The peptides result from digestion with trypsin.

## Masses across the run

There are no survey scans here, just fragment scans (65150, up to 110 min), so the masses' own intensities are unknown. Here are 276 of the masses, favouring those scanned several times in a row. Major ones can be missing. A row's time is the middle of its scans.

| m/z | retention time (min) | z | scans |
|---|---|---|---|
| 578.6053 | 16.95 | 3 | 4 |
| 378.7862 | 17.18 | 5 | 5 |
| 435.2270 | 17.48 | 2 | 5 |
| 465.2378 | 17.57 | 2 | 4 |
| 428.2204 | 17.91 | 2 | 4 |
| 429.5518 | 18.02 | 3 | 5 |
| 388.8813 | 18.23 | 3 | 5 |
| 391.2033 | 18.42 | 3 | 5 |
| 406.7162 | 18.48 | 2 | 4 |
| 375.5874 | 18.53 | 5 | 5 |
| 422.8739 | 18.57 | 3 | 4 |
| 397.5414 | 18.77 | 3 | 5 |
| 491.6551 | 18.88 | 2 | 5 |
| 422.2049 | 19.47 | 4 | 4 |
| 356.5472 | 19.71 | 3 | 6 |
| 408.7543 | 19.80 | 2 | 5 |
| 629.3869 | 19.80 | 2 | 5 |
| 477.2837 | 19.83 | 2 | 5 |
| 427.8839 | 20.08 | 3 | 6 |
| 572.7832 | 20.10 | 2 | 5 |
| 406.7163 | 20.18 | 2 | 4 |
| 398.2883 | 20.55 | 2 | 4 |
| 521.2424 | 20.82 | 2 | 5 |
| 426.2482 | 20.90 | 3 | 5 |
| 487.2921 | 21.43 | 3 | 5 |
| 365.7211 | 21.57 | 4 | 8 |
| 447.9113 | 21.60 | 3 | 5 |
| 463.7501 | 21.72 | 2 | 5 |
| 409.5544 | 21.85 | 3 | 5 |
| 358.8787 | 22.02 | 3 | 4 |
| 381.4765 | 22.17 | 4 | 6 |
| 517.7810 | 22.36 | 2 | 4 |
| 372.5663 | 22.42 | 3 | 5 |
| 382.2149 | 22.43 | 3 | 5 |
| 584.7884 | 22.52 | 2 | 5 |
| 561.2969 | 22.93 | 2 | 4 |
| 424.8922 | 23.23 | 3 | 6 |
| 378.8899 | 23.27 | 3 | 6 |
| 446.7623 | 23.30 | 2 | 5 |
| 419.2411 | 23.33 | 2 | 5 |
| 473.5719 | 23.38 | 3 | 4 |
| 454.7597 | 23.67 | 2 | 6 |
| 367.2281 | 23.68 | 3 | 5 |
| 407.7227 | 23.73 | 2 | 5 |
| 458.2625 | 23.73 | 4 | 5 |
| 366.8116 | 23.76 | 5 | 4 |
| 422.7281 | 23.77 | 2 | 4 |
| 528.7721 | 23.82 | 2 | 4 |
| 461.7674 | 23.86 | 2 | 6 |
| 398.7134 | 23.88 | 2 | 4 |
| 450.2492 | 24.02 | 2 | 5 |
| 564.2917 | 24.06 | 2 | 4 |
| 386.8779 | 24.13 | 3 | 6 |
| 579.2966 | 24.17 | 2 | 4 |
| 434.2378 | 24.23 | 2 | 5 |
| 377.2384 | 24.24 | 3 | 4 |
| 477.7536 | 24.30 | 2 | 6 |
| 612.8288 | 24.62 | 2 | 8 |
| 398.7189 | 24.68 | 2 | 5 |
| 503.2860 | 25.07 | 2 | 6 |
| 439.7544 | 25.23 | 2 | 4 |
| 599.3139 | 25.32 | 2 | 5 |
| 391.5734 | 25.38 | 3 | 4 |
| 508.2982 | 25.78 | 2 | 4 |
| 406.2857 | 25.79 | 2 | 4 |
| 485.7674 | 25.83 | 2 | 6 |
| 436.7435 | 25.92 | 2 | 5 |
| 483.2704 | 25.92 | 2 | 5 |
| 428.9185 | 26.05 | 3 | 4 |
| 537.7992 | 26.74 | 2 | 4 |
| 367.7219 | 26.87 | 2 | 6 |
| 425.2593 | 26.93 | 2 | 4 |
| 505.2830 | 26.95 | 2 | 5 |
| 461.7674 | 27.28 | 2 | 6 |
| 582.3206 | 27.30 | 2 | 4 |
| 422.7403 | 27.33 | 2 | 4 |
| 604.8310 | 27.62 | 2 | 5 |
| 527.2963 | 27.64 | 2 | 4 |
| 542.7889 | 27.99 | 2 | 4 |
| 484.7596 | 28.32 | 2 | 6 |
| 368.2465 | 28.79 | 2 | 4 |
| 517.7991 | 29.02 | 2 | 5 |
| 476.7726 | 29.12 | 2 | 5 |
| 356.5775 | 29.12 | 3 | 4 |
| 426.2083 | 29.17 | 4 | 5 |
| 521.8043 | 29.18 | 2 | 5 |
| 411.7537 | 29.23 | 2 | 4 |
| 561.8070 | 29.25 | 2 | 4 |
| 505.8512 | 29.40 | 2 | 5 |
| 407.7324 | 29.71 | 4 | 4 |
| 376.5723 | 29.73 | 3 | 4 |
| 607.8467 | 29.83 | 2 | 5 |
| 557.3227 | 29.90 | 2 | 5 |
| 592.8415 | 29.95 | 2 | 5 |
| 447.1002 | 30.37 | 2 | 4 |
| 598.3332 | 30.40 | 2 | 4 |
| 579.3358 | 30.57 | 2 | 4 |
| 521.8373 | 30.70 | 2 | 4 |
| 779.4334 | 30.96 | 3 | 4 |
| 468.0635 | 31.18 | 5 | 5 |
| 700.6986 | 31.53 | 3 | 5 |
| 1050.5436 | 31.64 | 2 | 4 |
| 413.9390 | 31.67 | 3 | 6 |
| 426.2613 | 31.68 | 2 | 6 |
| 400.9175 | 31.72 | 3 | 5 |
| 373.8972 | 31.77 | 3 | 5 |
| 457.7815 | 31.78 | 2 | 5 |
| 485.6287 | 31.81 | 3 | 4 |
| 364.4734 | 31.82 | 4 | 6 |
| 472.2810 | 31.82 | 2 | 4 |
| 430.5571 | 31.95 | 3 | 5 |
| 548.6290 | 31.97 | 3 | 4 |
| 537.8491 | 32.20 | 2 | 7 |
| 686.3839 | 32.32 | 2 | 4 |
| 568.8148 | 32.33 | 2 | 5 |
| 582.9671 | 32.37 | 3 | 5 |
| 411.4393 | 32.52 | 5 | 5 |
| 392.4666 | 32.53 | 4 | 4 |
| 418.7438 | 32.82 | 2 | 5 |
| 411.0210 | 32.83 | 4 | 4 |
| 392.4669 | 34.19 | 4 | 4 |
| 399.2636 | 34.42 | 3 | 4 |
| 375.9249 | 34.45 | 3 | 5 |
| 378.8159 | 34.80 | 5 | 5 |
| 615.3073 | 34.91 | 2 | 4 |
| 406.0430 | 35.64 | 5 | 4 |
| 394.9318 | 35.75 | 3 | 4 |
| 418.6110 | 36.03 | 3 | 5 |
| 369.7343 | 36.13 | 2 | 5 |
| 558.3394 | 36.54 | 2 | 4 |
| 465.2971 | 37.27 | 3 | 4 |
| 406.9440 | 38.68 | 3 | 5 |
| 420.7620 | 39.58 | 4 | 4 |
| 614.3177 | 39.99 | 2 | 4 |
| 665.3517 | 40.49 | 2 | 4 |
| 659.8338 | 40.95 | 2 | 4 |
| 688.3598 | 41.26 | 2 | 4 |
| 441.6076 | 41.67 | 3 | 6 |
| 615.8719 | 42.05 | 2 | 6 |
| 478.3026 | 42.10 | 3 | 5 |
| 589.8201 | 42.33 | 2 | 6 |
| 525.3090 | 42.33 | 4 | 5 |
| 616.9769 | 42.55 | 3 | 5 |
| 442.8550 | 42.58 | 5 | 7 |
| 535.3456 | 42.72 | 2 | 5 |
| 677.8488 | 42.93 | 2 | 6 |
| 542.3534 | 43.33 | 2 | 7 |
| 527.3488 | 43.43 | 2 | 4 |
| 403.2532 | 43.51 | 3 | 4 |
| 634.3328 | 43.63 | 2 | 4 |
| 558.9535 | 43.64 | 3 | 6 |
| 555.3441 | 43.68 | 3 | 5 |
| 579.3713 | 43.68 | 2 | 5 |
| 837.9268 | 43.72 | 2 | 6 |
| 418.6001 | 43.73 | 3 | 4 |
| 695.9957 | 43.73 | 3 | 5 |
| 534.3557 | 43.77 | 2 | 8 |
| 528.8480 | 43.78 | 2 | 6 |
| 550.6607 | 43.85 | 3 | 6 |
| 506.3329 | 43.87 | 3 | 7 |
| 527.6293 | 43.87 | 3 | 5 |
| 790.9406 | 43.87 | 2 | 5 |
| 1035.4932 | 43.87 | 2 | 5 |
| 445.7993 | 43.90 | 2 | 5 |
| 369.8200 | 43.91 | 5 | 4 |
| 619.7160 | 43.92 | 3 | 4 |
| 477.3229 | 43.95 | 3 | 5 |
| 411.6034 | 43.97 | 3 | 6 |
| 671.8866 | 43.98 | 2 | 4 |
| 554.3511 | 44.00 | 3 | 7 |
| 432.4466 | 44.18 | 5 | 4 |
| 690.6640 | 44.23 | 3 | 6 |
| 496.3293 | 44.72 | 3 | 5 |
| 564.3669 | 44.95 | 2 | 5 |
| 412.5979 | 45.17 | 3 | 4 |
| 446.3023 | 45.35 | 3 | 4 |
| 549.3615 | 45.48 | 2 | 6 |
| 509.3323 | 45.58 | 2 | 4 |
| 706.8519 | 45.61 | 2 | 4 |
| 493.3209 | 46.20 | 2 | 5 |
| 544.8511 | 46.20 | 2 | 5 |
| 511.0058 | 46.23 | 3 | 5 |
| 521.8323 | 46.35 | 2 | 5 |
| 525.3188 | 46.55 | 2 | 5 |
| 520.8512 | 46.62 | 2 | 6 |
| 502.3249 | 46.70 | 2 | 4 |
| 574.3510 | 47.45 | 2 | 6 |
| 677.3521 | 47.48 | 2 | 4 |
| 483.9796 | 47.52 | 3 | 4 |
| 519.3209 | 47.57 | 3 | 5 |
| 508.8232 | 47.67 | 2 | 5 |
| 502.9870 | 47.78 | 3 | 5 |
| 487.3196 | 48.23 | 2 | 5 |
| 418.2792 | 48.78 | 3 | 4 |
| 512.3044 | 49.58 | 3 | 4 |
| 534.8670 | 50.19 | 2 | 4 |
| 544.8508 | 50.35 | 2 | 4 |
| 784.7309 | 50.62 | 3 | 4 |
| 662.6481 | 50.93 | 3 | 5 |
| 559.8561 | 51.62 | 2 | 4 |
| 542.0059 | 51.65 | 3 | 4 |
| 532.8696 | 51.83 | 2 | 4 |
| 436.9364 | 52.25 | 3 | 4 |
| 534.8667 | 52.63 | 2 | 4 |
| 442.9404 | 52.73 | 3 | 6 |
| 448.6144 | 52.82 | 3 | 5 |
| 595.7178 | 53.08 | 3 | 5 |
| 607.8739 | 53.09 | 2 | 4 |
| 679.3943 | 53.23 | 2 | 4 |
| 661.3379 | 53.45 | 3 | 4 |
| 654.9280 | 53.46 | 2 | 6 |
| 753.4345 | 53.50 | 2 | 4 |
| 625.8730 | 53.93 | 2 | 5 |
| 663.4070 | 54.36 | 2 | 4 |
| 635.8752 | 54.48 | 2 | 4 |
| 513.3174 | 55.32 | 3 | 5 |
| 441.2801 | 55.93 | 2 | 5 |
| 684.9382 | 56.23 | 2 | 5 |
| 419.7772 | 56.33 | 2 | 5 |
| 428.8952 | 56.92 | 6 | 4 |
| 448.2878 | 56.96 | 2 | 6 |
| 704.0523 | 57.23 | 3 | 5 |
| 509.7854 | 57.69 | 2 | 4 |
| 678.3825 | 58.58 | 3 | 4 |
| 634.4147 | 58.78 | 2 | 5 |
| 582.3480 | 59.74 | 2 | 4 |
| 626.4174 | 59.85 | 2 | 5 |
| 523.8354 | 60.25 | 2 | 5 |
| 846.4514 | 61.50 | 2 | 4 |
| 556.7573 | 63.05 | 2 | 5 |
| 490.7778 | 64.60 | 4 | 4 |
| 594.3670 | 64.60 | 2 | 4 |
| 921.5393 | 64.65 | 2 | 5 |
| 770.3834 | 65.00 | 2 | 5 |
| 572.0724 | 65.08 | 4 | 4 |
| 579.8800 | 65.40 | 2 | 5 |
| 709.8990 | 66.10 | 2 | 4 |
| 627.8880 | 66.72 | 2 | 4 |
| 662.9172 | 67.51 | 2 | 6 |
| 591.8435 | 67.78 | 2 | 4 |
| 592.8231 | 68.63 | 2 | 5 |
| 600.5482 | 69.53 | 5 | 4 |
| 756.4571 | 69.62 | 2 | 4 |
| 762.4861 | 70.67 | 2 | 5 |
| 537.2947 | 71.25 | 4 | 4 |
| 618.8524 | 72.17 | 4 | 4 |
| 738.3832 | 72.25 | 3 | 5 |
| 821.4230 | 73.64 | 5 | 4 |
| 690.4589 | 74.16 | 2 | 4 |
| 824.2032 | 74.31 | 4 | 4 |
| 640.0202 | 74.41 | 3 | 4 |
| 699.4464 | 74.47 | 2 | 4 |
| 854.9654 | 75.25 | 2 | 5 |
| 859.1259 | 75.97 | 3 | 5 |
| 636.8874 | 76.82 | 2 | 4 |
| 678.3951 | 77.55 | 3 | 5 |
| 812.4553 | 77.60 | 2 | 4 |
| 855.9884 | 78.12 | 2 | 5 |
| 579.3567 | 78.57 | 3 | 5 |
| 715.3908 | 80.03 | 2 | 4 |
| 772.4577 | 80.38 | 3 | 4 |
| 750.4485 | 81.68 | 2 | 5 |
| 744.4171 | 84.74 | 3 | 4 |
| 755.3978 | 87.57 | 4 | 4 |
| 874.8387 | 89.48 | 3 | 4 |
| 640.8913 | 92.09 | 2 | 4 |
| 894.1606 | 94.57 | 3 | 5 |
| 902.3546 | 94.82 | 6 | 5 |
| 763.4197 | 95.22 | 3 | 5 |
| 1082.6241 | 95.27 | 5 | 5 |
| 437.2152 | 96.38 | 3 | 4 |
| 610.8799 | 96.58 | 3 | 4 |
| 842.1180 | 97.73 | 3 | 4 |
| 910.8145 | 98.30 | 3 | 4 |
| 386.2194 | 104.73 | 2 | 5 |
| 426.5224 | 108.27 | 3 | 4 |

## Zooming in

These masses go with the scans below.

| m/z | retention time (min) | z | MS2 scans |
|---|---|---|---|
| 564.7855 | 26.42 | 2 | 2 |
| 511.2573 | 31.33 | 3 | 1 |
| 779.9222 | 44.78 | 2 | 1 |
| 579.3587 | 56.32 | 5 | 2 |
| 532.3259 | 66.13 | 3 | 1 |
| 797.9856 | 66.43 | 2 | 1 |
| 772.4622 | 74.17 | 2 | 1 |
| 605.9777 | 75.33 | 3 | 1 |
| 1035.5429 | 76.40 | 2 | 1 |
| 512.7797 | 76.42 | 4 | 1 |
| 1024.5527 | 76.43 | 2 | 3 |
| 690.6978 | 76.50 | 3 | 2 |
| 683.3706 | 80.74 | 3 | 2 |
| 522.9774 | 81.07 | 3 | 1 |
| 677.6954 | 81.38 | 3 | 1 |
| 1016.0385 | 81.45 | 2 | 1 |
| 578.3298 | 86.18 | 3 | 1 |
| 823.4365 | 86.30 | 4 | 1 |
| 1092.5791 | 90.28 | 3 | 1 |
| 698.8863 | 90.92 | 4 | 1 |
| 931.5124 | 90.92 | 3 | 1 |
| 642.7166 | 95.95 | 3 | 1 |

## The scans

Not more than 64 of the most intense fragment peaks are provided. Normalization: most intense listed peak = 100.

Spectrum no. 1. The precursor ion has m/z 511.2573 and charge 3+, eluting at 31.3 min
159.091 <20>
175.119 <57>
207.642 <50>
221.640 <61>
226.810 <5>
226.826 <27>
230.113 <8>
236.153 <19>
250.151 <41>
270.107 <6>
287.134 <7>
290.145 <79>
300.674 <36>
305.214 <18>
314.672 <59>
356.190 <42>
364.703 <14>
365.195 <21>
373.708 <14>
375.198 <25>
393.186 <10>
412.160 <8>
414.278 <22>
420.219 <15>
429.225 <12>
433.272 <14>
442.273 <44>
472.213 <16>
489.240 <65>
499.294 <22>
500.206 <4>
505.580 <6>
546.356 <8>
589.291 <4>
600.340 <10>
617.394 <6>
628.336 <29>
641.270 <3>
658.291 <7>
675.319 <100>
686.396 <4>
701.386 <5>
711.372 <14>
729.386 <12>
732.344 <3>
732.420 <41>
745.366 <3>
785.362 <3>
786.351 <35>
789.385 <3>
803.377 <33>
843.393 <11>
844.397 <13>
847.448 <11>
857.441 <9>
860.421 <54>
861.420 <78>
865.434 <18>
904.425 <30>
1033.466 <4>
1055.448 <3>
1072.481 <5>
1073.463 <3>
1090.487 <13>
Likeliest peptide: (tmtpro)-HGETQWNAER (99%)
Fragment annotation: 159.091 is immonium W; 175.119 is y1; 221.640 is b1 2+; 230.113 is int TQ; 250.151 is b2 2+; 287.134 is y2-NH3; 305.214 is tag ion; 314.672 is b3 2+; 356.190 is b4-H2O 2+; 365.195 is b4 2+; 375.198 is y3; 393.186 is y6-H2O 2+; 414.278 is a1; 420.219 is b5-H2O 2+; 429.225 is b5 2+; 442.273 is b1; 472.213 is y4-NH3; 489.240 is y4; 499.294 is b2; 505.580 is precursor-NH3 3+; 600.340 is a3; 628.336 is b3; 658.291 is y5-NH3; 675.319 is y5; 701.386 is a4; 711.372 is b4-H2O; 729.386 is b4; 785.362 is y6-H2O; 786.351 is y6-NH3; 803.377 is y6; 857.441 is b5; 904.425 is y7; 1033.466 is y8; 1072.481 is y9-H2O; 1073.463 is y9-NH3; 1090.487 is y9

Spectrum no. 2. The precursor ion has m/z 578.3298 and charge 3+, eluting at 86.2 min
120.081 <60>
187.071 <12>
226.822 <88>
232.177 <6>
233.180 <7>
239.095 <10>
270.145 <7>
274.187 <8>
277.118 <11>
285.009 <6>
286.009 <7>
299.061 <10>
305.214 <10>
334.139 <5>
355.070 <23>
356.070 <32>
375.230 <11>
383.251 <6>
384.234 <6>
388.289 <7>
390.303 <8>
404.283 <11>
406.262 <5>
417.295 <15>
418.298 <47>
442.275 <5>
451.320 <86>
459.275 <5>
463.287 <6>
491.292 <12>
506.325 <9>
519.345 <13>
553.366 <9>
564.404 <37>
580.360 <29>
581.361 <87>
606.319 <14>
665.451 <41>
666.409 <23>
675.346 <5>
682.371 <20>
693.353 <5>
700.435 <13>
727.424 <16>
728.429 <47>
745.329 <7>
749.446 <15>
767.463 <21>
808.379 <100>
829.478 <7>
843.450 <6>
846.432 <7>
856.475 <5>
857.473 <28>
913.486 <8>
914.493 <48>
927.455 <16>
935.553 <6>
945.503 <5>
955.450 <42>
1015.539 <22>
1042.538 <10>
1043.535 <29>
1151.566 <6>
Likeliest peptide: (tmtpro)-WDSDFLTLK(tmtpro) (99%)
Fragment annotation: 120.081 is immonium F; 305.214 is tag ion; 451.320 is y1; 491.292 is b1; 564.404 is y2; 606.319 is b2; 665.451 is y3; 675.346 is b3-H2O; 693.353 is b3; 808.379 is b4; 927.455 is a5; 955.450 is b5; 1151.566 is b7-H2O

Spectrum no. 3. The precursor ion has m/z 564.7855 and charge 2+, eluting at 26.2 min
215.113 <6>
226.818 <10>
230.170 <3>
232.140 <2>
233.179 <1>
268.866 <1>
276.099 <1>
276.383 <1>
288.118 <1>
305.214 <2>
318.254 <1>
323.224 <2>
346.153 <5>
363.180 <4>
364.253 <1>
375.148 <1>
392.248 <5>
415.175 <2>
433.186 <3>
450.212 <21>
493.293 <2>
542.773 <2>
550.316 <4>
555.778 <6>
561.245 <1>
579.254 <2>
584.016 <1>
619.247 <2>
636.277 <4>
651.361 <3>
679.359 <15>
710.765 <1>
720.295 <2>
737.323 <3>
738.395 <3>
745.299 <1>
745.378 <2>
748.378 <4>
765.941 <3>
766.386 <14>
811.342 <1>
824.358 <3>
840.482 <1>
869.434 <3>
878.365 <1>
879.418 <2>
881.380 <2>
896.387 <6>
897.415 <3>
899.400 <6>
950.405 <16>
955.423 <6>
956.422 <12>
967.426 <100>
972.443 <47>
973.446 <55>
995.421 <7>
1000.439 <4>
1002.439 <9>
Likeliest peptide: (tmtpro)-STGESMGR (99%)
Fragment annotation: 215.113 is y2-NH3; 232.140 is y2; 276.099 is int SMG; 288.118 is int TGE; 305.214 is tag ion; 346.153 is y3-NH3; 363.180 is y3; 364.253 is a1; 375.148 is int TGES; 392.248 is b1; 433.186 is y4-NH3; 450.212 is y4; 493.293 is b2; 550.316 is b3; 555.778 is precursor-H2O 2+; 561.245 is y5-H2O; 579.254 is y5; 619.247 is y6-NH3; 636.277 is y6; 651.361 is a4; 679.359 is b4; 720.295 is y7-NH3; 737.323 is y7; 738.395 is a5; 748.378 is b5-H2O; 766.386 is b5; 879.418 is b6-H2O

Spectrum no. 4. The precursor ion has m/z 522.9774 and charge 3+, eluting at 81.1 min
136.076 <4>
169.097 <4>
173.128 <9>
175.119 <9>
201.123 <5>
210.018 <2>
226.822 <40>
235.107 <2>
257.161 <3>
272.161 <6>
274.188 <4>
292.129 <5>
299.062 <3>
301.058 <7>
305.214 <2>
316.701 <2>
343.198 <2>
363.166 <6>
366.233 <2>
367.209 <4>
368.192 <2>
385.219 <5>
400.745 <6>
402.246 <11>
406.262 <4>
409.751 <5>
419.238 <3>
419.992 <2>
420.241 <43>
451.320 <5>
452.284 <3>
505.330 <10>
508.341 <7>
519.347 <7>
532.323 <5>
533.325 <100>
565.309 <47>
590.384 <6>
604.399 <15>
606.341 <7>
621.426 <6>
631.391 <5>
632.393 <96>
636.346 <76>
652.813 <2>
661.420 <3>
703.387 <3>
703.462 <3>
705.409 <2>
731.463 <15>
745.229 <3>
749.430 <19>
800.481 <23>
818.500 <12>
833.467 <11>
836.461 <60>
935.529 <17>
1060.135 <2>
Likeliest peptide: (tmtpro)-DLVVSLAYQVR (99%)
Fragment annotation: 136.076 is immonium Y; 173.128 is int SL-CO; 175.119 is y1; 201.123 is int SL; 235.107 is int AY; 257.161 is y2-NH3; 272.161 is int SLA; 274.188 is y2; 292.129 is int YQ; 305.214 is tag ion; 363.166 is int AYQ; 385.219 is y3-NH3; 402.246 is y3; 420.241 is b1; 505.330 is a2; 533.325 is b2; 565.309 is y4; 604.399 is a3; 632.393 is b3; 636.346 is y5; 703.462 is a4; 731.463 is b4; 749.430 is y6; 800.481 is b5-H2O; 818.500 is b5; 836.461 is y7; 935.529 is y8

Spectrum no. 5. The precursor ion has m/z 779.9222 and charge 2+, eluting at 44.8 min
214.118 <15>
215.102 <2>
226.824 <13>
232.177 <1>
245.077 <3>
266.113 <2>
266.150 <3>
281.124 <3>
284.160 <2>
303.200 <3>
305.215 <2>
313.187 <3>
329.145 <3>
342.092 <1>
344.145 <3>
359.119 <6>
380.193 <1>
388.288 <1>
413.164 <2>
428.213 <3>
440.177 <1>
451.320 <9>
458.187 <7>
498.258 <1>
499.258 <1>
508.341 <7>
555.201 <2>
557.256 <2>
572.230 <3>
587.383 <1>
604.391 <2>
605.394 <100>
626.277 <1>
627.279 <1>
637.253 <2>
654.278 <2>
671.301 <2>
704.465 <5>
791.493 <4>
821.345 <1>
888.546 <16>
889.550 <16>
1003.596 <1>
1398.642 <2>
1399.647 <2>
Likeliest peptide: VNVDENPSVPGK(tmtpro) (99%)
Fragment annotation: 214.118 is b2; 215.102 is int VD; 245.077 is int DE; 266.150 is int PSV-H2O; 284.160 is int PSV; 305.215 is tag ion; 313.187 is b3; 329.145 is int NVD; 344.145 is int VDE; 359.119 is int DEN; 428.213 is b4; 451.320 is y1; 458.187 is int NVDE; 508.341 is y2; 557.256 is b5; 587.383 is y3-H2O; 605.394 is y3; 654.278 is b6-NH3; 671.301 is b6; 704.465 is y4; 791.493 is y5; 888.546 is y6; 889.550 is y6 isotope

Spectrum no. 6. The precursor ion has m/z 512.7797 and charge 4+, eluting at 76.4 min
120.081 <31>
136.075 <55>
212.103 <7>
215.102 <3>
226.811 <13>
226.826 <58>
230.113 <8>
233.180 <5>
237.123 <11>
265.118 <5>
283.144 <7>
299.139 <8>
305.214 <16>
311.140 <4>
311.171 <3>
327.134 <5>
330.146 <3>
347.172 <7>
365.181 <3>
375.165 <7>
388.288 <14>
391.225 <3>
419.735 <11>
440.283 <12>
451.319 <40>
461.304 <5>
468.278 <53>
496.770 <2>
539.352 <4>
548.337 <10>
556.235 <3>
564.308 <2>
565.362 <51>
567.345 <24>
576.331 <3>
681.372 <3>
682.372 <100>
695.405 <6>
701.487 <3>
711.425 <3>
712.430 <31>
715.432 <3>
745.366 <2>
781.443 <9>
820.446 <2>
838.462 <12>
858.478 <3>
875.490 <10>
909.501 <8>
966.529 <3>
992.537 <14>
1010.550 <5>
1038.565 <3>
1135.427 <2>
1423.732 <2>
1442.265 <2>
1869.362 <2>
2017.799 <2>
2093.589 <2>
Likeliest peptide: (tmtpro)-YVDVGATYYFNK(tmtpro) (99%)
Fragment annotation: 120.081 is immonium F; 136.075 is immonium Y; 212.103 is int GAT-H2O; 215.102 is int VD; 230.113 is int GAT; 237.123 is int TY-CO; 265.118 is int TY; 283.144 is int YF-CO; 299.139 is int YY-CO; 305.214 is tag ion; 311.140 is int YF; 327.134 is int YY; 440.283 is a1; 451.319 is y1; 468.278 is b1; 539.352 is a2; 548.337 is y2-NH3; 565.362 is y2; 567.345 is b2; 682.372 is b3; 695.405 is y3-NH3; 712.430 is y3; 781.443 is b4; 820.446 is b5-H2O; 838.462 is b5; 875.490 is y4; 909.501 is b6; 992.537 is b7-H2O; 1010.550 is b7; 1038.565 is y5

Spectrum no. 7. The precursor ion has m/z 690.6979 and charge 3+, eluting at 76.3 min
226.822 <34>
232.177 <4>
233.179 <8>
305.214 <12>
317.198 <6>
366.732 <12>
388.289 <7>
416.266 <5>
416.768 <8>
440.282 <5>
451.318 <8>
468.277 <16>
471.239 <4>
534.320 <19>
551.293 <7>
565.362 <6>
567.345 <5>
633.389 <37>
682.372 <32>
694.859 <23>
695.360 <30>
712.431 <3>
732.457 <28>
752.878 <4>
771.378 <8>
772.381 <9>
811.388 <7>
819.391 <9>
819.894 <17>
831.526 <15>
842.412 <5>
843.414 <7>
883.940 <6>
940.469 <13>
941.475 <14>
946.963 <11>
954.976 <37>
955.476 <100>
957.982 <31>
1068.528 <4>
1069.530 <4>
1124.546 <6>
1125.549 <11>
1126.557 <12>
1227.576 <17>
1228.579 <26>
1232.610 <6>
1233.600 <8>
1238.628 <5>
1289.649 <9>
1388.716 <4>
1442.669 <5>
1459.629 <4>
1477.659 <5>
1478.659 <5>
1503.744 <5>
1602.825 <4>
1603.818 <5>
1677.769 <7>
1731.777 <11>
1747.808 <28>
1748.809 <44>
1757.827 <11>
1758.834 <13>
Likeliest peptide: unknown

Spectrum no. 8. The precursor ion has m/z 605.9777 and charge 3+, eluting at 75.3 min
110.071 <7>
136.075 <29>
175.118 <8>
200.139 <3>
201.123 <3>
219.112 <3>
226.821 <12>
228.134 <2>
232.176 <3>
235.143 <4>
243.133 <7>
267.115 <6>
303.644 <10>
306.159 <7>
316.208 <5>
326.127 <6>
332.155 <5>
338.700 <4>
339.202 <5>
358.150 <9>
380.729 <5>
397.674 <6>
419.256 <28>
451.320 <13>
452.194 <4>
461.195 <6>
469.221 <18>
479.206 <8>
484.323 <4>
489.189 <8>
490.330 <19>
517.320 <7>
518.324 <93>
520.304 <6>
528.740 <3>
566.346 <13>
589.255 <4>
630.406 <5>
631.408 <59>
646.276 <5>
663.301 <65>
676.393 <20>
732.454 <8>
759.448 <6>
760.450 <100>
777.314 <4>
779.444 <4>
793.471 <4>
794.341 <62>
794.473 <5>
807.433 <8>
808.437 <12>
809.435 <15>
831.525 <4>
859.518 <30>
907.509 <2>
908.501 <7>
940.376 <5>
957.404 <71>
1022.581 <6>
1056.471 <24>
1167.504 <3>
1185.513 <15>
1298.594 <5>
Likeliest peptide: (tmtpro)-GGVLEVYMGHYMR (99%)
Fragment annotation: 110.071 is immonium H; 136.075 is immonium Y; 175.118 is y1; 243.133 is int LE; 303.644 is y4 2+; 306.159 is y2; 326.127 is int MGH; 332.155 is y5 2+; 358.150 is int GHY; 397.674 is y6 2+; 419.256 is b2; 452.194 is y3-NH3; 469.221 is y3; 479.206 is y7 2+; 489.189 is int YMGH; 490.330 is a3; 518.324 is b3; 528.740 is y8 2+; 589.255 is y4-NH3; 631.408 is b4; 646.276 is y5-NH3; 663.301 is y5; 732.454 is a5; 760.450 is b5; 777.314 is y6-NH3; 794.341 is y6; 831.525 is a6; 859.518 is b6; 940.376 is y7-NH3; 957.404 is y7; 1022.581 is b7; 1056.471 is y8; 1167.504 is y9-H2O; 1185.513 is y9; 1298.594 is y10

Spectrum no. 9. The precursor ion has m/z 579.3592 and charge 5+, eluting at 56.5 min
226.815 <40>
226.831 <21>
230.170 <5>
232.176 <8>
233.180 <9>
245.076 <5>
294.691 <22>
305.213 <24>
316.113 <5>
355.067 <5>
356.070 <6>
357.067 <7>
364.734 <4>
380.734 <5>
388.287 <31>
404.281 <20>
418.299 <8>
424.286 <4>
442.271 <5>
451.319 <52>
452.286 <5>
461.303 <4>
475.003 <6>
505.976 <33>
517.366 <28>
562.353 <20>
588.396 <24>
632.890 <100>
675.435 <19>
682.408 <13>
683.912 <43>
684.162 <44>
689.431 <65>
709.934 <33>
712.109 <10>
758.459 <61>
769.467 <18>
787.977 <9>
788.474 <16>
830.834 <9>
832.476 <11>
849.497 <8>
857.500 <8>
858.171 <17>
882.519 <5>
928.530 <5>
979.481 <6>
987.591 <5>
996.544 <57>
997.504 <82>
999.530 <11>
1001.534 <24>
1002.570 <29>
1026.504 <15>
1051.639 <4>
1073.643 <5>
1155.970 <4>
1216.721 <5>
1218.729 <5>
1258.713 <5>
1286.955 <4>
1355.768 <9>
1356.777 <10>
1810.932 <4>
Likeliest peptide: (tmtpro)-VIAEDK(tmtpro)LPPK(tmtpro)EATHK(tmtpro) (99%)
Fragment annotation: 294.691 is y2 2+; 305.213 is tag ion; 316.113 is int AED; 380.734 is y4 2+; 404.281 is b1; 451.319 is y1; 505.976 is y8 3+; 517.366 is b2; 632.890 is b6 2+; 689.431 is y3; 709.934 is y7 2+; 758.459 is y8 2+; 832.476 is b5

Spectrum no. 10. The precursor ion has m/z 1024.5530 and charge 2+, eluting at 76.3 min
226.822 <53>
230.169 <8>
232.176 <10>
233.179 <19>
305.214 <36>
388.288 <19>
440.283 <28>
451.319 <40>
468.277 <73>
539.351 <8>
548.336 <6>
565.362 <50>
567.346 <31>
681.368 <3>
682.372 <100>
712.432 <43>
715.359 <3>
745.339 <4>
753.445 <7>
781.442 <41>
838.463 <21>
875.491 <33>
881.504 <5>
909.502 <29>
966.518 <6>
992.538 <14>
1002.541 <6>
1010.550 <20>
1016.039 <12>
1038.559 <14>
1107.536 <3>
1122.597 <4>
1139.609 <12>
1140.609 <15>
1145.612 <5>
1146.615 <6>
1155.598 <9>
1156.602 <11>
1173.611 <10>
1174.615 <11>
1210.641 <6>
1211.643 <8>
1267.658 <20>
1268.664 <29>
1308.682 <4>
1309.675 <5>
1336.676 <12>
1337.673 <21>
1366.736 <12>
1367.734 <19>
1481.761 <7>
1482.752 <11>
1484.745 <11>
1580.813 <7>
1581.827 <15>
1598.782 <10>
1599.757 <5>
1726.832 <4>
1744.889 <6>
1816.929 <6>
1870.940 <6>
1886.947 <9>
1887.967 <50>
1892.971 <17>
Same neutral mass as scan 6, at another charge and at about the same time. Shared peaks include scan 6's b5, b6, b7, y1, y2, y3, y4 and y5.
Likeliest peptide: (tmtpro)-YVDVGATYYFNK(tmtpro) (99%)
Fragment annotation: 305.214 is tag ion; 440.283 is a1; 451.319 is y1; 468.277 is b1; 539.351 is a2; 548.336 is y2-NH3; 565.362 is y2; 567.346 is b2; 682.372 is b3; 712.432 is y3; 753.445 is a4; 781.442 is b4; 838.463 is b5; 875.491 is y4; 881.504 is a6; 909.502 is b6; 992.538 is b7-H2O; 1010.550 is b7; 1016.039 is precursor-NH3 2+; 1038.559 is y5; 1139.609 is y6; 1140.609 is y6 isotope; 1145.612 is a8; 1146.615 is a8 isotope; 1155.598 is b8-H2O; 1156.602 is b8-H2O isotope; 1173.611 is b8; 1174.615 is b8 isotope; 1210.641 is y7; 1211.643 is y7 isotope; 1267.658 is y8; 1268.664 is y8 isotope; 1308.682 is a9; 1309.675 is a9 isotope; 1336.676 is b9; 1366.736 is y9; 1367.734 is y9 isotope; 1481.761 is y10; 1482.752 is y10 isotope; 1580.813 is y11

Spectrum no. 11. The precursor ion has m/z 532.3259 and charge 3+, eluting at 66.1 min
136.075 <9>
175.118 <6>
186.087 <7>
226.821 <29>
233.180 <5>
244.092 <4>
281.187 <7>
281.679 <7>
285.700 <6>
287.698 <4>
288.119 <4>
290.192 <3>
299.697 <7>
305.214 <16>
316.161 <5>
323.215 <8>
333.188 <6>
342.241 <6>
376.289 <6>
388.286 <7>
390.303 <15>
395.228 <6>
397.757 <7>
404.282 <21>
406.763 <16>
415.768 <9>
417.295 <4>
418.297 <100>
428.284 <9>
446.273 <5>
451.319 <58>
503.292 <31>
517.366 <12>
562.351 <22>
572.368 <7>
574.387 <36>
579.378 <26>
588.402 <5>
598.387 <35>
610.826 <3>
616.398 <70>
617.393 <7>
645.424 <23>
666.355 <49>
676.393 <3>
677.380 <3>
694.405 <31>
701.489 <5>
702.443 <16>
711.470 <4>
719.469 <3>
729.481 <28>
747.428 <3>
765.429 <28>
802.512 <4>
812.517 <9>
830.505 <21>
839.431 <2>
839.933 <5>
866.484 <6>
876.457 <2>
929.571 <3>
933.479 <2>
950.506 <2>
Likeliest peptide: (tmtpro)-LPTLTADQK(tmtpro) (99%)
Fragment annotation: 244.092 is int DQ; 281.679 is y2-NH3 2+; 288.119 is int TAD; 290.192 is y2 2+; 305.214 is tag ion; 390.303 is a1; 418.297 is b1; 451.319 is y1; 562.351 is y2-NH3; 579.378 is y2; 588.402 is a3; 598.387 is b3-H2O; 616.398 is b3; 676.393 is y3-H2O; 677.380 is y3-NH3; 694.405 is y3; 701.489 is a4; 711.470 is b4-H2O; 729.481 is b4; 747.428 is y4-H2O; 812.517 is b5-H2O; 866.484 is y5
Probable second peptide in the scan: (tmtpro)-VIGAGQVYGLSAR, 3+, precursor 532.31. Ions: 175.118 is y1; 333.188 is y3; 446.273 is y4; 503.292 is y5; 517.366 is b2; 574.387 is b3; 645.424 is b4; 666.355 is y6; 702.443 is b5; 765.429 is y7; 830.505 is b6; 929.571 is b7; 950.506 is y9

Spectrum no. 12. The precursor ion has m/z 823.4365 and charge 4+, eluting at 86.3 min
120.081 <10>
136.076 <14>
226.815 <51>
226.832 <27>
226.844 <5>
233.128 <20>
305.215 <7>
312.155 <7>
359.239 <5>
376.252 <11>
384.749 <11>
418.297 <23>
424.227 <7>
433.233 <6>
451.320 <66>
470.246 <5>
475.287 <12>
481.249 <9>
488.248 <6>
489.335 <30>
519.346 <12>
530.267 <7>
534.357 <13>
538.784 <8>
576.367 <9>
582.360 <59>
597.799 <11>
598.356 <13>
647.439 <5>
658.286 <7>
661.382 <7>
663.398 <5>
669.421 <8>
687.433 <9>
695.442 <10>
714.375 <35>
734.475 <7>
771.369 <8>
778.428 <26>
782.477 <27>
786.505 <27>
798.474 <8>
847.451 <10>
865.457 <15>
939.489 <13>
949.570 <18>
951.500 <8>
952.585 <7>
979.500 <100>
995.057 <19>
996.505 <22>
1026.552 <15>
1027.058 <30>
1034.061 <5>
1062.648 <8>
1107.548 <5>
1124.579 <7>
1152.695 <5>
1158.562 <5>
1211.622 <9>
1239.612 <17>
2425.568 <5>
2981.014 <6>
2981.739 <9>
Likeliest peptide: (tmtpro)-ITGSDSNPYPPM(ox)STQLESLGISIMK(tmtpro) (99%)
Fragment annotation: 136.076 is immonium Y; 305.215 is tag ion; 418.297 is b1; 451.320 is y1; 519.346 is b2; 576.367 is b3; 582.360 is y2; 658.286 is int PPM(ox)STQ; 663.398 is b4; 695.442 is y3; 778.428 is b5; 782.477 is y4; 847.451 is b6-H2O; 865.457 is b6; 951.500 is a7; 952.585 is y6; 979.500 is b7; 1026.552 is y16 2+; 1027.058 is y16 2+ isotope; 1152.695 is y8; 1211.622 is a9; 1239.612 is b9

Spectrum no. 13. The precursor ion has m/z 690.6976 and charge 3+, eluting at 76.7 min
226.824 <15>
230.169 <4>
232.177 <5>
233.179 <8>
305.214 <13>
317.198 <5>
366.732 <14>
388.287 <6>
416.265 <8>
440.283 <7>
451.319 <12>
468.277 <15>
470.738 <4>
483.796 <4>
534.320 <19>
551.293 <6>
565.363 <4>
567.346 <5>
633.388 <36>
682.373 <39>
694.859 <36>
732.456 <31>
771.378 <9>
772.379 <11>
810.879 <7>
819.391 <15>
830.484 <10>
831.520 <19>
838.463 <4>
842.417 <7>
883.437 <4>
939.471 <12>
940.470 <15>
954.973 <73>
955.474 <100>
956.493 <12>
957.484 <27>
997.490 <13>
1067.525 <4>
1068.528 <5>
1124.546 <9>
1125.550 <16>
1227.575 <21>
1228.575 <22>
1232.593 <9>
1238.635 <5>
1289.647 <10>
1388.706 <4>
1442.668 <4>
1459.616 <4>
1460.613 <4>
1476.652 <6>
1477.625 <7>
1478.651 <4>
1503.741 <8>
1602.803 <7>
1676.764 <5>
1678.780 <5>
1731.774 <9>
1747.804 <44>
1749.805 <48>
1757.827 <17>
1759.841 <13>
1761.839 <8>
Likeliest peptide: no reliable match

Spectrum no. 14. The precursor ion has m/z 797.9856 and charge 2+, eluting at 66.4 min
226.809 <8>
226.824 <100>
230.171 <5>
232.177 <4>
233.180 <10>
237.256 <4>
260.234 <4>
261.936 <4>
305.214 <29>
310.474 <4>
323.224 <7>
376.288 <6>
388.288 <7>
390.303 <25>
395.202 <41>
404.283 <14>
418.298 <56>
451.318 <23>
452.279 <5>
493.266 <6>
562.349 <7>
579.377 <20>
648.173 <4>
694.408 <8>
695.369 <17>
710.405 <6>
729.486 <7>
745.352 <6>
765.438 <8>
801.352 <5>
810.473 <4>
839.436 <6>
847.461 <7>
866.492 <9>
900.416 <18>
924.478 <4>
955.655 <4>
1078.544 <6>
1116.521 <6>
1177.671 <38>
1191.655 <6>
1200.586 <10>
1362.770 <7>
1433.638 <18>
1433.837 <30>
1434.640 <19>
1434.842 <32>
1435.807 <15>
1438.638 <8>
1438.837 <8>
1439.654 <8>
Same neutral mass as scan 11, at another charge and at about the same time. Shared peaks include scan 11's b1, b4, y1, y2, y3 and y5.
Likeliest peptide: (tmtpro)-LPTLTADQK(tmtpro) (99%)
Fragment annotation: 305.214 is tag ion; 390.303 is a1; 418.298 is b1; 451.318 is y1; 562.349 is y2-NH3; 579.377 is y2; 694.408 is y3; 729.486 is b4; 765.438 is y4; 866.492 is y5; 1177.671 is y8
Probable second peptide in the scan: (tmtpro)-FQDVGSFDYGR, 2+, precursor 797.89. Ions: 395.202 is y3; 695.369 is b3; 801.352 is y7; 900.416 is y8; 1200.586 is b8

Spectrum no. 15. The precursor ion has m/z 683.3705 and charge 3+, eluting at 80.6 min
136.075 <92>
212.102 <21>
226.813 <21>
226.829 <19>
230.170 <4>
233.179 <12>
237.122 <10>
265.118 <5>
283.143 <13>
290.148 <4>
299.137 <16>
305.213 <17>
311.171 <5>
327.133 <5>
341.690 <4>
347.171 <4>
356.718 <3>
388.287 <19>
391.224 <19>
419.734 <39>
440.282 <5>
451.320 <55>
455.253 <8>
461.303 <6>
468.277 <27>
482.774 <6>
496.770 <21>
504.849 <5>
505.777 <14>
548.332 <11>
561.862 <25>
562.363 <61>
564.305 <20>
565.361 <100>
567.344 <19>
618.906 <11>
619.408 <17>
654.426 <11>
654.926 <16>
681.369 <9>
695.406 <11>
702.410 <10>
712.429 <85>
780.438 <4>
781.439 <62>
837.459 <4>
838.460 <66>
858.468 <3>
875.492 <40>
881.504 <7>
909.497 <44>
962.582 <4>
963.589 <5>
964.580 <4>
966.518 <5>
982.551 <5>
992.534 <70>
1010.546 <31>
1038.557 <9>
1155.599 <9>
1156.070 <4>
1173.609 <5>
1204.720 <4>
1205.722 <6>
The same neutral mass as scan 6, at another charge, but 4 min later. The peaks in common include scan 6's b5, b6, b7, y1, y2, y3, y4 and y5.
Likeliest peptide: (tmtpro)-YVDVGATYYFNK(tmtpro) (99%)
Fragment annotation: 136.075 is immonium Y; 237.122 is int TY-CO; 265.118 is int TY; 299.137 is int YY-CO; 305.213 is tag ion; 327.133 is int YY; 356.718 is y3 2+; 440.282 is a1; 451.320 is y1; 468.277 is b1; 548.332 is y2-NH3; 565.361 is y2; 567.344 is b2; 695.406 is y3-NH3; 712.429 is y3; 781.439 is b4; 838.460 is b5; 858.468 is y4-NH3; 875.492 is y4; 881.504 is a6; 909.497 is b6; 982.551 is a7; 992.534 is b7-H2O; 1010.546 is b7; 1038.557 is y5; 1155.599 is b8-H2O; 1173.609 is b8

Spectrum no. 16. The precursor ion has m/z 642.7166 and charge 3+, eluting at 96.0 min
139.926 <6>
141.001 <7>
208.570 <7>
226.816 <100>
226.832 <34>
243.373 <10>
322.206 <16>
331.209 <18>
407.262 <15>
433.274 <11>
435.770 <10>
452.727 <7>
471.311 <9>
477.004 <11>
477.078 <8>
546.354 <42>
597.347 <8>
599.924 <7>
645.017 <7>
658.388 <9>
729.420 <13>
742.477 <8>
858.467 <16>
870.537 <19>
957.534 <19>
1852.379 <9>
Likeliest peptide: (tmtpro)-QLPVAGVVEAVIDGVR (99%)
Fragment annotation: 331.209 is y3; 433.274 is b1; 546.354 is b2; 658.388 is y6; 729.420 is y7; 742.477 is b4; 858.467 is y8; 870.537 is b6; 957.534 is y9

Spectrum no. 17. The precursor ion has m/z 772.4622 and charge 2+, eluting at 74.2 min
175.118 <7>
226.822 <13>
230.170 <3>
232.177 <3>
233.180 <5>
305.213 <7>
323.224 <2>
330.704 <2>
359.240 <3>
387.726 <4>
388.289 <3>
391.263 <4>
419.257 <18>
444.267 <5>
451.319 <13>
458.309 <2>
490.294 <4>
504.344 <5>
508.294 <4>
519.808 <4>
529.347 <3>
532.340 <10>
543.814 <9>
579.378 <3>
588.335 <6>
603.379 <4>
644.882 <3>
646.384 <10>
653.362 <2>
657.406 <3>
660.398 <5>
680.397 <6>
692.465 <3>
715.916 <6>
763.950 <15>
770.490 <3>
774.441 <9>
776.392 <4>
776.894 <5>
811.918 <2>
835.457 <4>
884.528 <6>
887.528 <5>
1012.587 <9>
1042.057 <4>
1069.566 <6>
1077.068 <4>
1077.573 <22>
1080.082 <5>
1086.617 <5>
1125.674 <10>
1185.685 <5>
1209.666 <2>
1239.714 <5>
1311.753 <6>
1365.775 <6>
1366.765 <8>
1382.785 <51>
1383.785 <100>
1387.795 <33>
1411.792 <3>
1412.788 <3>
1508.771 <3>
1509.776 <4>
Likeliest peptide: (tmtpro)-NLQNLQAVLAR (99%)
Fragment annotation: 175.118 is y1; 305.213 is tag ion; 359.240 is y3; 391.263 is a1; 419.257 is b1; 458.309 is y4; 504.344 is a2; 529.347 is y5; 532.340 is b2; 657.406 is y6; 660.398 is b3; 763.950 is precursor-NH3 2+; 770.490 is y7; 774.441 is b4; 884.528 is y8; 887.528 is b5; 1012.587 is y9; 1086.617 is b7; 1125.674 is y10; 1185.685 is b8

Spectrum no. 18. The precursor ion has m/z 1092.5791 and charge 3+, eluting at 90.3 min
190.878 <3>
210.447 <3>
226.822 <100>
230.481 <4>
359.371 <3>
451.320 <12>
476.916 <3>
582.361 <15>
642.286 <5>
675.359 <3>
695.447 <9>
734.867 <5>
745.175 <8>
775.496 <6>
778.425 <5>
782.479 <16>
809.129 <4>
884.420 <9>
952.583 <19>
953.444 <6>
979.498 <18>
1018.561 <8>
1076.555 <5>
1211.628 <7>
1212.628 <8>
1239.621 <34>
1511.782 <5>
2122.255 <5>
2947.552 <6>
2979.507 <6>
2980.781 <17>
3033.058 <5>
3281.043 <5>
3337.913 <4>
Likeliest peptide: (tmtpro)-ITGSDSNPYPPMSTQLESLGISIMK(tmtpro) picked at isotope +1 (90%)
Fragment annotation: 451.320 is y1; 582.361 is y2; 695.447 is y3; 778.425 is b5; 782.479 is y4; 952.583 is y6; 979.498 is b7; 1018.561 is y16 2+; 1076.555 is b8; 1211.628 is a9; 1212.628 is a9 isotope; 1239.621 is b9

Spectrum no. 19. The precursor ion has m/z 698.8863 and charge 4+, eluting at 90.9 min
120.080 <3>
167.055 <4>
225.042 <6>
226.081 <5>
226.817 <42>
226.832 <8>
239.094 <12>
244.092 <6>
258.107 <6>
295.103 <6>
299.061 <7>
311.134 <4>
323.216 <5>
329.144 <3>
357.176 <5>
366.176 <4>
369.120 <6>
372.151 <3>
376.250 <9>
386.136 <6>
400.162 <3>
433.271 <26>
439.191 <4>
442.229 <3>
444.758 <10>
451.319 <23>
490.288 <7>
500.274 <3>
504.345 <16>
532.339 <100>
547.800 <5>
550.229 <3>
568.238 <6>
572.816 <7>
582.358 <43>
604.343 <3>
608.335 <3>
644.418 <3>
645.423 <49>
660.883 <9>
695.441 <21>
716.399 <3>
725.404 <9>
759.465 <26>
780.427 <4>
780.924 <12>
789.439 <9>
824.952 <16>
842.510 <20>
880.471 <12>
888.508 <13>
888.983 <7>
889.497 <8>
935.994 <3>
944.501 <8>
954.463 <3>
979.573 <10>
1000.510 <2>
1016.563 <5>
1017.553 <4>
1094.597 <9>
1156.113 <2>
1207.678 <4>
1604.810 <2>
Likeliest peptide: (tmtpro)-AGVLNEQQAQELIDHFIMK(tmtpro) (99%)
Fragment annotation: 120.080 is immonium F; 226.081 is int NE-H2O; 244.092 is int NE; 258.107 is int EQ; 311.134 is int AQE-H2O; 329.144 is int AQE; 357.176 is int LNE; 366.176 is int IDH; 372.151 is int NEQ; 376.250 is b1; 400.162 is int DHF; 433.271 is b2; 442.229 is int AQEL; 451.319 is y1; 490.288 is y5 2+; 504.345 is a3; 532.339 is b3; 547.800 is y6 2+; 582.358 is y2; 604.343 is y7 2+; 645.423 is b4; 660.883 is y8 2+; 695.441 is y3; 716.399 is y9-H2O 2+; 725.404 is y9 2+; 759.465 is b5; 780.427 is y10-H2O 2+; 780.924 is y10-NH3 2+; 789.439 is y10 2+; 824.952 is y11 2+; 842.510 is y4; 880.471 is y12-NH3 2+; 888.508 is b6; 888.983 is y12 2+; 944.501 is y13-NH3 2+; 979.573 is y5; 1016.563 is b7; 1094.597 is y6; 1207.678 is y7

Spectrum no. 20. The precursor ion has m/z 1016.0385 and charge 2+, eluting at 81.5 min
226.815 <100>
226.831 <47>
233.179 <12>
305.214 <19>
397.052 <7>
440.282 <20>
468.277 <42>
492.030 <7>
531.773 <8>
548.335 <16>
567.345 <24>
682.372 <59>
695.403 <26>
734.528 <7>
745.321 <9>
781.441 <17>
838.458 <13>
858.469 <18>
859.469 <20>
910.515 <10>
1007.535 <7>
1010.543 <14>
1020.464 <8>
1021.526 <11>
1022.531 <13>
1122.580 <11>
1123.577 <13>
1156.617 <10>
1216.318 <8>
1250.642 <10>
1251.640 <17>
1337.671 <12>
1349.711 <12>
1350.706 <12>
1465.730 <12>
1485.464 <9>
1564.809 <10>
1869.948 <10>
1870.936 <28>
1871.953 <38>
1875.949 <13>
Compared with scan 15, the neutral mass is about 17.03 Da lighter. Shared peaks include scan 15's b1, b2, b4, b5 and b7. Moved by the same mass: scan 15's y2 to 548.335, y3 to 695.403, y4 to 858.469, y5 to 1021.526.
Likeliest peptide: (tmtpro)-YVDVGATYYFN(-nh3)K(tmtpro) (75%) or something else (25%)
Fragment annotation: 305.214 is tag ion; 440.282 is a1; 468.277 is b1; 548.335 is y2; 567.345 is b2; 682.372 is b3; 695.403 is y3; 781.441 is b4; 838.458 is b5; 858.469 is y4; 1007.535 is precursor-NH3 2+; 1010.543 is b7; 1021.526 is y5; 1022.531 is y5 isotope; 1122.580 is y6; 1123.577 is y6 isotope; 1250.642 is y8; 1349.711 is y9; 1350.706 is y9 isotope; 1465.730 is b10-H2O

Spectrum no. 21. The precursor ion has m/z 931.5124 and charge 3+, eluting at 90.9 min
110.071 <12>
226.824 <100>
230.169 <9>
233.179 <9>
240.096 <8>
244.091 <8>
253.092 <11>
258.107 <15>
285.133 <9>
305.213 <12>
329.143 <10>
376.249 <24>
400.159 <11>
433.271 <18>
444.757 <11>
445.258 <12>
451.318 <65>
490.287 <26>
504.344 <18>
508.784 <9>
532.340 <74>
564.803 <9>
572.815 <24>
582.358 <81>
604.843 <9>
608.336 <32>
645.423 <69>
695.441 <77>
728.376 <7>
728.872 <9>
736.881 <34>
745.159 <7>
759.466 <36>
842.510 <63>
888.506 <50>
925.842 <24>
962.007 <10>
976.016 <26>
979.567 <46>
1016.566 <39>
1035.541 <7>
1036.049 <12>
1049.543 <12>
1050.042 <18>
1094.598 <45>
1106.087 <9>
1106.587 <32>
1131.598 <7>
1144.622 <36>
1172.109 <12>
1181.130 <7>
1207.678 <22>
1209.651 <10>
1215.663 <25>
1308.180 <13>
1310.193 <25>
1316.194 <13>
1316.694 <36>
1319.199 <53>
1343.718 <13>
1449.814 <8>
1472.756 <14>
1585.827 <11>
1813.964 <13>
Same neutral mass as scan 19, in a different charge state and at about the same time. Shared peaks include that scan's y1, y2, y3, y4, y5, y5 2+, y6 and y7.
Likeliest peptide: (tmtpro)-AGVLNEQQAQELIDHFIMK(tmtpro) (99%)
Fragment annotation: 110.071 is immonium H; 240.096 is int EQ-H2O; 244.091 is int NE; 253.092 is int DH; 258.107 is int EQ; 285.133 is int HF; 305.213 is tag ion; 329.143 is int AQE; 376.249 is b1; 400.159 is int DHF; 433.271 is b2; 451.318 is y1; 490.287 is y5 2+; 504.344 is a3; 532.340 is b3; 582.358 is y2; 645.423 is b4; 695.441 is y3; 759.466 is b5; 842.510 is y4; 888.506 is b6; 925.842 is precursor-NH3 3+; 976.016 is b15 2+; 979.567 is y5; 1016.566 is b7; 1049.543 is b16 2+; 1050.042 is b16 2+ isotope; 1094.598 is y6; 1106.087 is b17 2+; 1144.622 is b8; 1172.109 is y17-NH3 2+; 1207.678 is y7; 1215.663 is b9; 1343.718 is b10; 1449.814 is y9; 1472.756 is b11; 1813.964 is b14

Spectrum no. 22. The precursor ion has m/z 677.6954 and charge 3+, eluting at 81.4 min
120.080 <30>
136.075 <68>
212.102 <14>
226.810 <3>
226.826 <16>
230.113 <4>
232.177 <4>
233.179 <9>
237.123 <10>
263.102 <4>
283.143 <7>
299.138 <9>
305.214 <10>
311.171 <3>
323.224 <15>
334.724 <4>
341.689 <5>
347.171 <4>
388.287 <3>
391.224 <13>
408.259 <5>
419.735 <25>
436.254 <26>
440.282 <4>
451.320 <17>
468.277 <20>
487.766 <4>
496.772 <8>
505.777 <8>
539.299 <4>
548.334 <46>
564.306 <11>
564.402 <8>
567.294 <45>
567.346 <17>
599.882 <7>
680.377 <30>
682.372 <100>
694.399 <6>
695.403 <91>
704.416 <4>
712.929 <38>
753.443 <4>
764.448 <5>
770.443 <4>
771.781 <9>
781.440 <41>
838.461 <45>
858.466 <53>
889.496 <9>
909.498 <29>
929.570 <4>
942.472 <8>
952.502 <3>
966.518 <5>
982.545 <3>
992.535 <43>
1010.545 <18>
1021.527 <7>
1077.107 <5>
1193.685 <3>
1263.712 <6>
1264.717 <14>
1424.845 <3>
Against scan 15, the neutral mass is about 17.03 Da lighter. Shared peaks include that scan's b1, b2, b4, b5, b6, b7 and y1. Moved by the same mass: scan 15's y2 to 548.334, y3 to 695.403, y4 to 858.466, y5 to 1021.527.
Likeliest peptide: (tmtpro)-YVDVGATYYFN(-nh3)K(tmtpro) (75%) or something else (25%)
Fragment annotation: 120.080 is immonium F; 136.075 is immonium Y; 212.102 is int GAT-H2O; 230.113 is int GAT; 305.214 is tag ion; 440.282 is a1; 451.320 is y1; 468.277 is b1; 548.334 is y2; 567.346 is b2; 682.372 is b3; 695.403 is y3; 753.443 is a4; 781.440 is b4; 838.461 is b5; 858.466 is y4; 909.498 is b6; 982.545 is a7; 992.535 is b7-H2O; 1010.545 is b7; 1021.527 is y5

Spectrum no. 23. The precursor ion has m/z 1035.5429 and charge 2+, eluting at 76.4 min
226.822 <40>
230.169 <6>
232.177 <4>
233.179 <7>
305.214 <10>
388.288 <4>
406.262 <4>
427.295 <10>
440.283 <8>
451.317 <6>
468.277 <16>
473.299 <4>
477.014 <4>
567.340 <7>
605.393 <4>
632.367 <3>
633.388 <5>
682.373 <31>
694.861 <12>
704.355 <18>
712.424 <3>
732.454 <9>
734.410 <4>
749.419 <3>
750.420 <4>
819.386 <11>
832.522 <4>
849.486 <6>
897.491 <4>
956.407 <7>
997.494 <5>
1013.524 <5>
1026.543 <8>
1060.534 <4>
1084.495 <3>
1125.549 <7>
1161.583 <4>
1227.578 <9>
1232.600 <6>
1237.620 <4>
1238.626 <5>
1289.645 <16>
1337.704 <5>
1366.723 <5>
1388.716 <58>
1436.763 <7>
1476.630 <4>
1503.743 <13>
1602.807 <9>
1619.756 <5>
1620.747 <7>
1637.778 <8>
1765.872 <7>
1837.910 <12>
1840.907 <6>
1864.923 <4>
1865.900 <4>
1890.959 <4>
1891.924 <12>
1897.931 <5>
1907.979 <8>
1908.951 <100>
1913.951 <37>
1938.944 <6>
Likeliest peptide: unidentified

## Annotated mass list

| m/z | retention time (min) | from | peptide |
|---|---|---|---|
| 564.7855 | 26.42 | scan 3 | (tmtpro)-STGESMGR |
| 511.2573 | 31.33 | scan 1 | (tmtpro)-HGETQWNAER |
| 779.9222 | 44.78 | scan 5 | VNVDENPSVPGK(tmtpro) |
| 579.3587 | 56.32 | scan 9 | (tmtpro)-VIAEDK(tmtpro)LPPK(tmtpro)EATHK(tmtpro) |
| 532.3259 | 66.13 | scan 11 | (tmtpro)-LPTLTADQK(tmtpro) |
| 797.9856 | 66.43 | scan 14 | (tmtpro)-LPTLTADQK(tmtpro) |
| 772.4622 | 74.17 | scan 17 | (tmtpro)-NLQNLQAVLAR |
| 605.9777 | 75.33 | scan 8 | (tmtpro)-GGVLEVYMGHYMR |
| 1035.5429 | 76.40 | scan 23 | unassigned |
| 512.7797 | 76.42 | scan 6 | (tmtpro)-YVDVGATYYFNK(tmtpro) |
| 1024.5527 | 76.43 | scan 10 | (tmtpro)-YVDVGATYYFNK(tmtpro) |
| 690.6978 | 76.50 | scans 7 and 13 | unassigned |
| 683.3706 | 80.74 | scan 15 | (tmtpro)-YVDVGATYYFNK(tmtpro) |
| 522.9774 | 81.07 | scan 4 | (tmtpro)-DLVVSLAYQVR |
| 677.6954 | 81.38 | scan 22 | (tmtpro)-YVDVGATYYFN(-nh3)K(tmtpro) (uncertain) |
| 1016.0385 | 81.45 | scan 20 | (tmtpro)-YVDVGATYYFN(-nh3)K(tmtpro) (uncertain) |
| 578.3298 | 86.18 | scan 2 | (tmtpro)-WDSDFLTLK(tmtpro) |
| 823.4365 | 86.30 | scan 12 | (tmtpro)-ITGSDSNPYPPM(ox)STQLESLGISIMK(tmtpro) |
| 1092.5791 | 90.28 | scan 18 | (tmtpro)-ITGSDSNPYPPMSTQLESLGISIMK(tmtpro) picked at isotope +1 |
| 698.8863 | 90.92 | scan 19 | (tmtpro)-AGVLNEQQAQELIDHFIMK(tmtpro) |
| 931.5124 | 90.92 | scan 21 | (tmtpro)-AGVLNEQQAQELIDHFIMK(tmtpro) |
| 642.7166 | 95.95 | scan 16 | (tmtpro)-QLPVAGVVEAVIDGVR |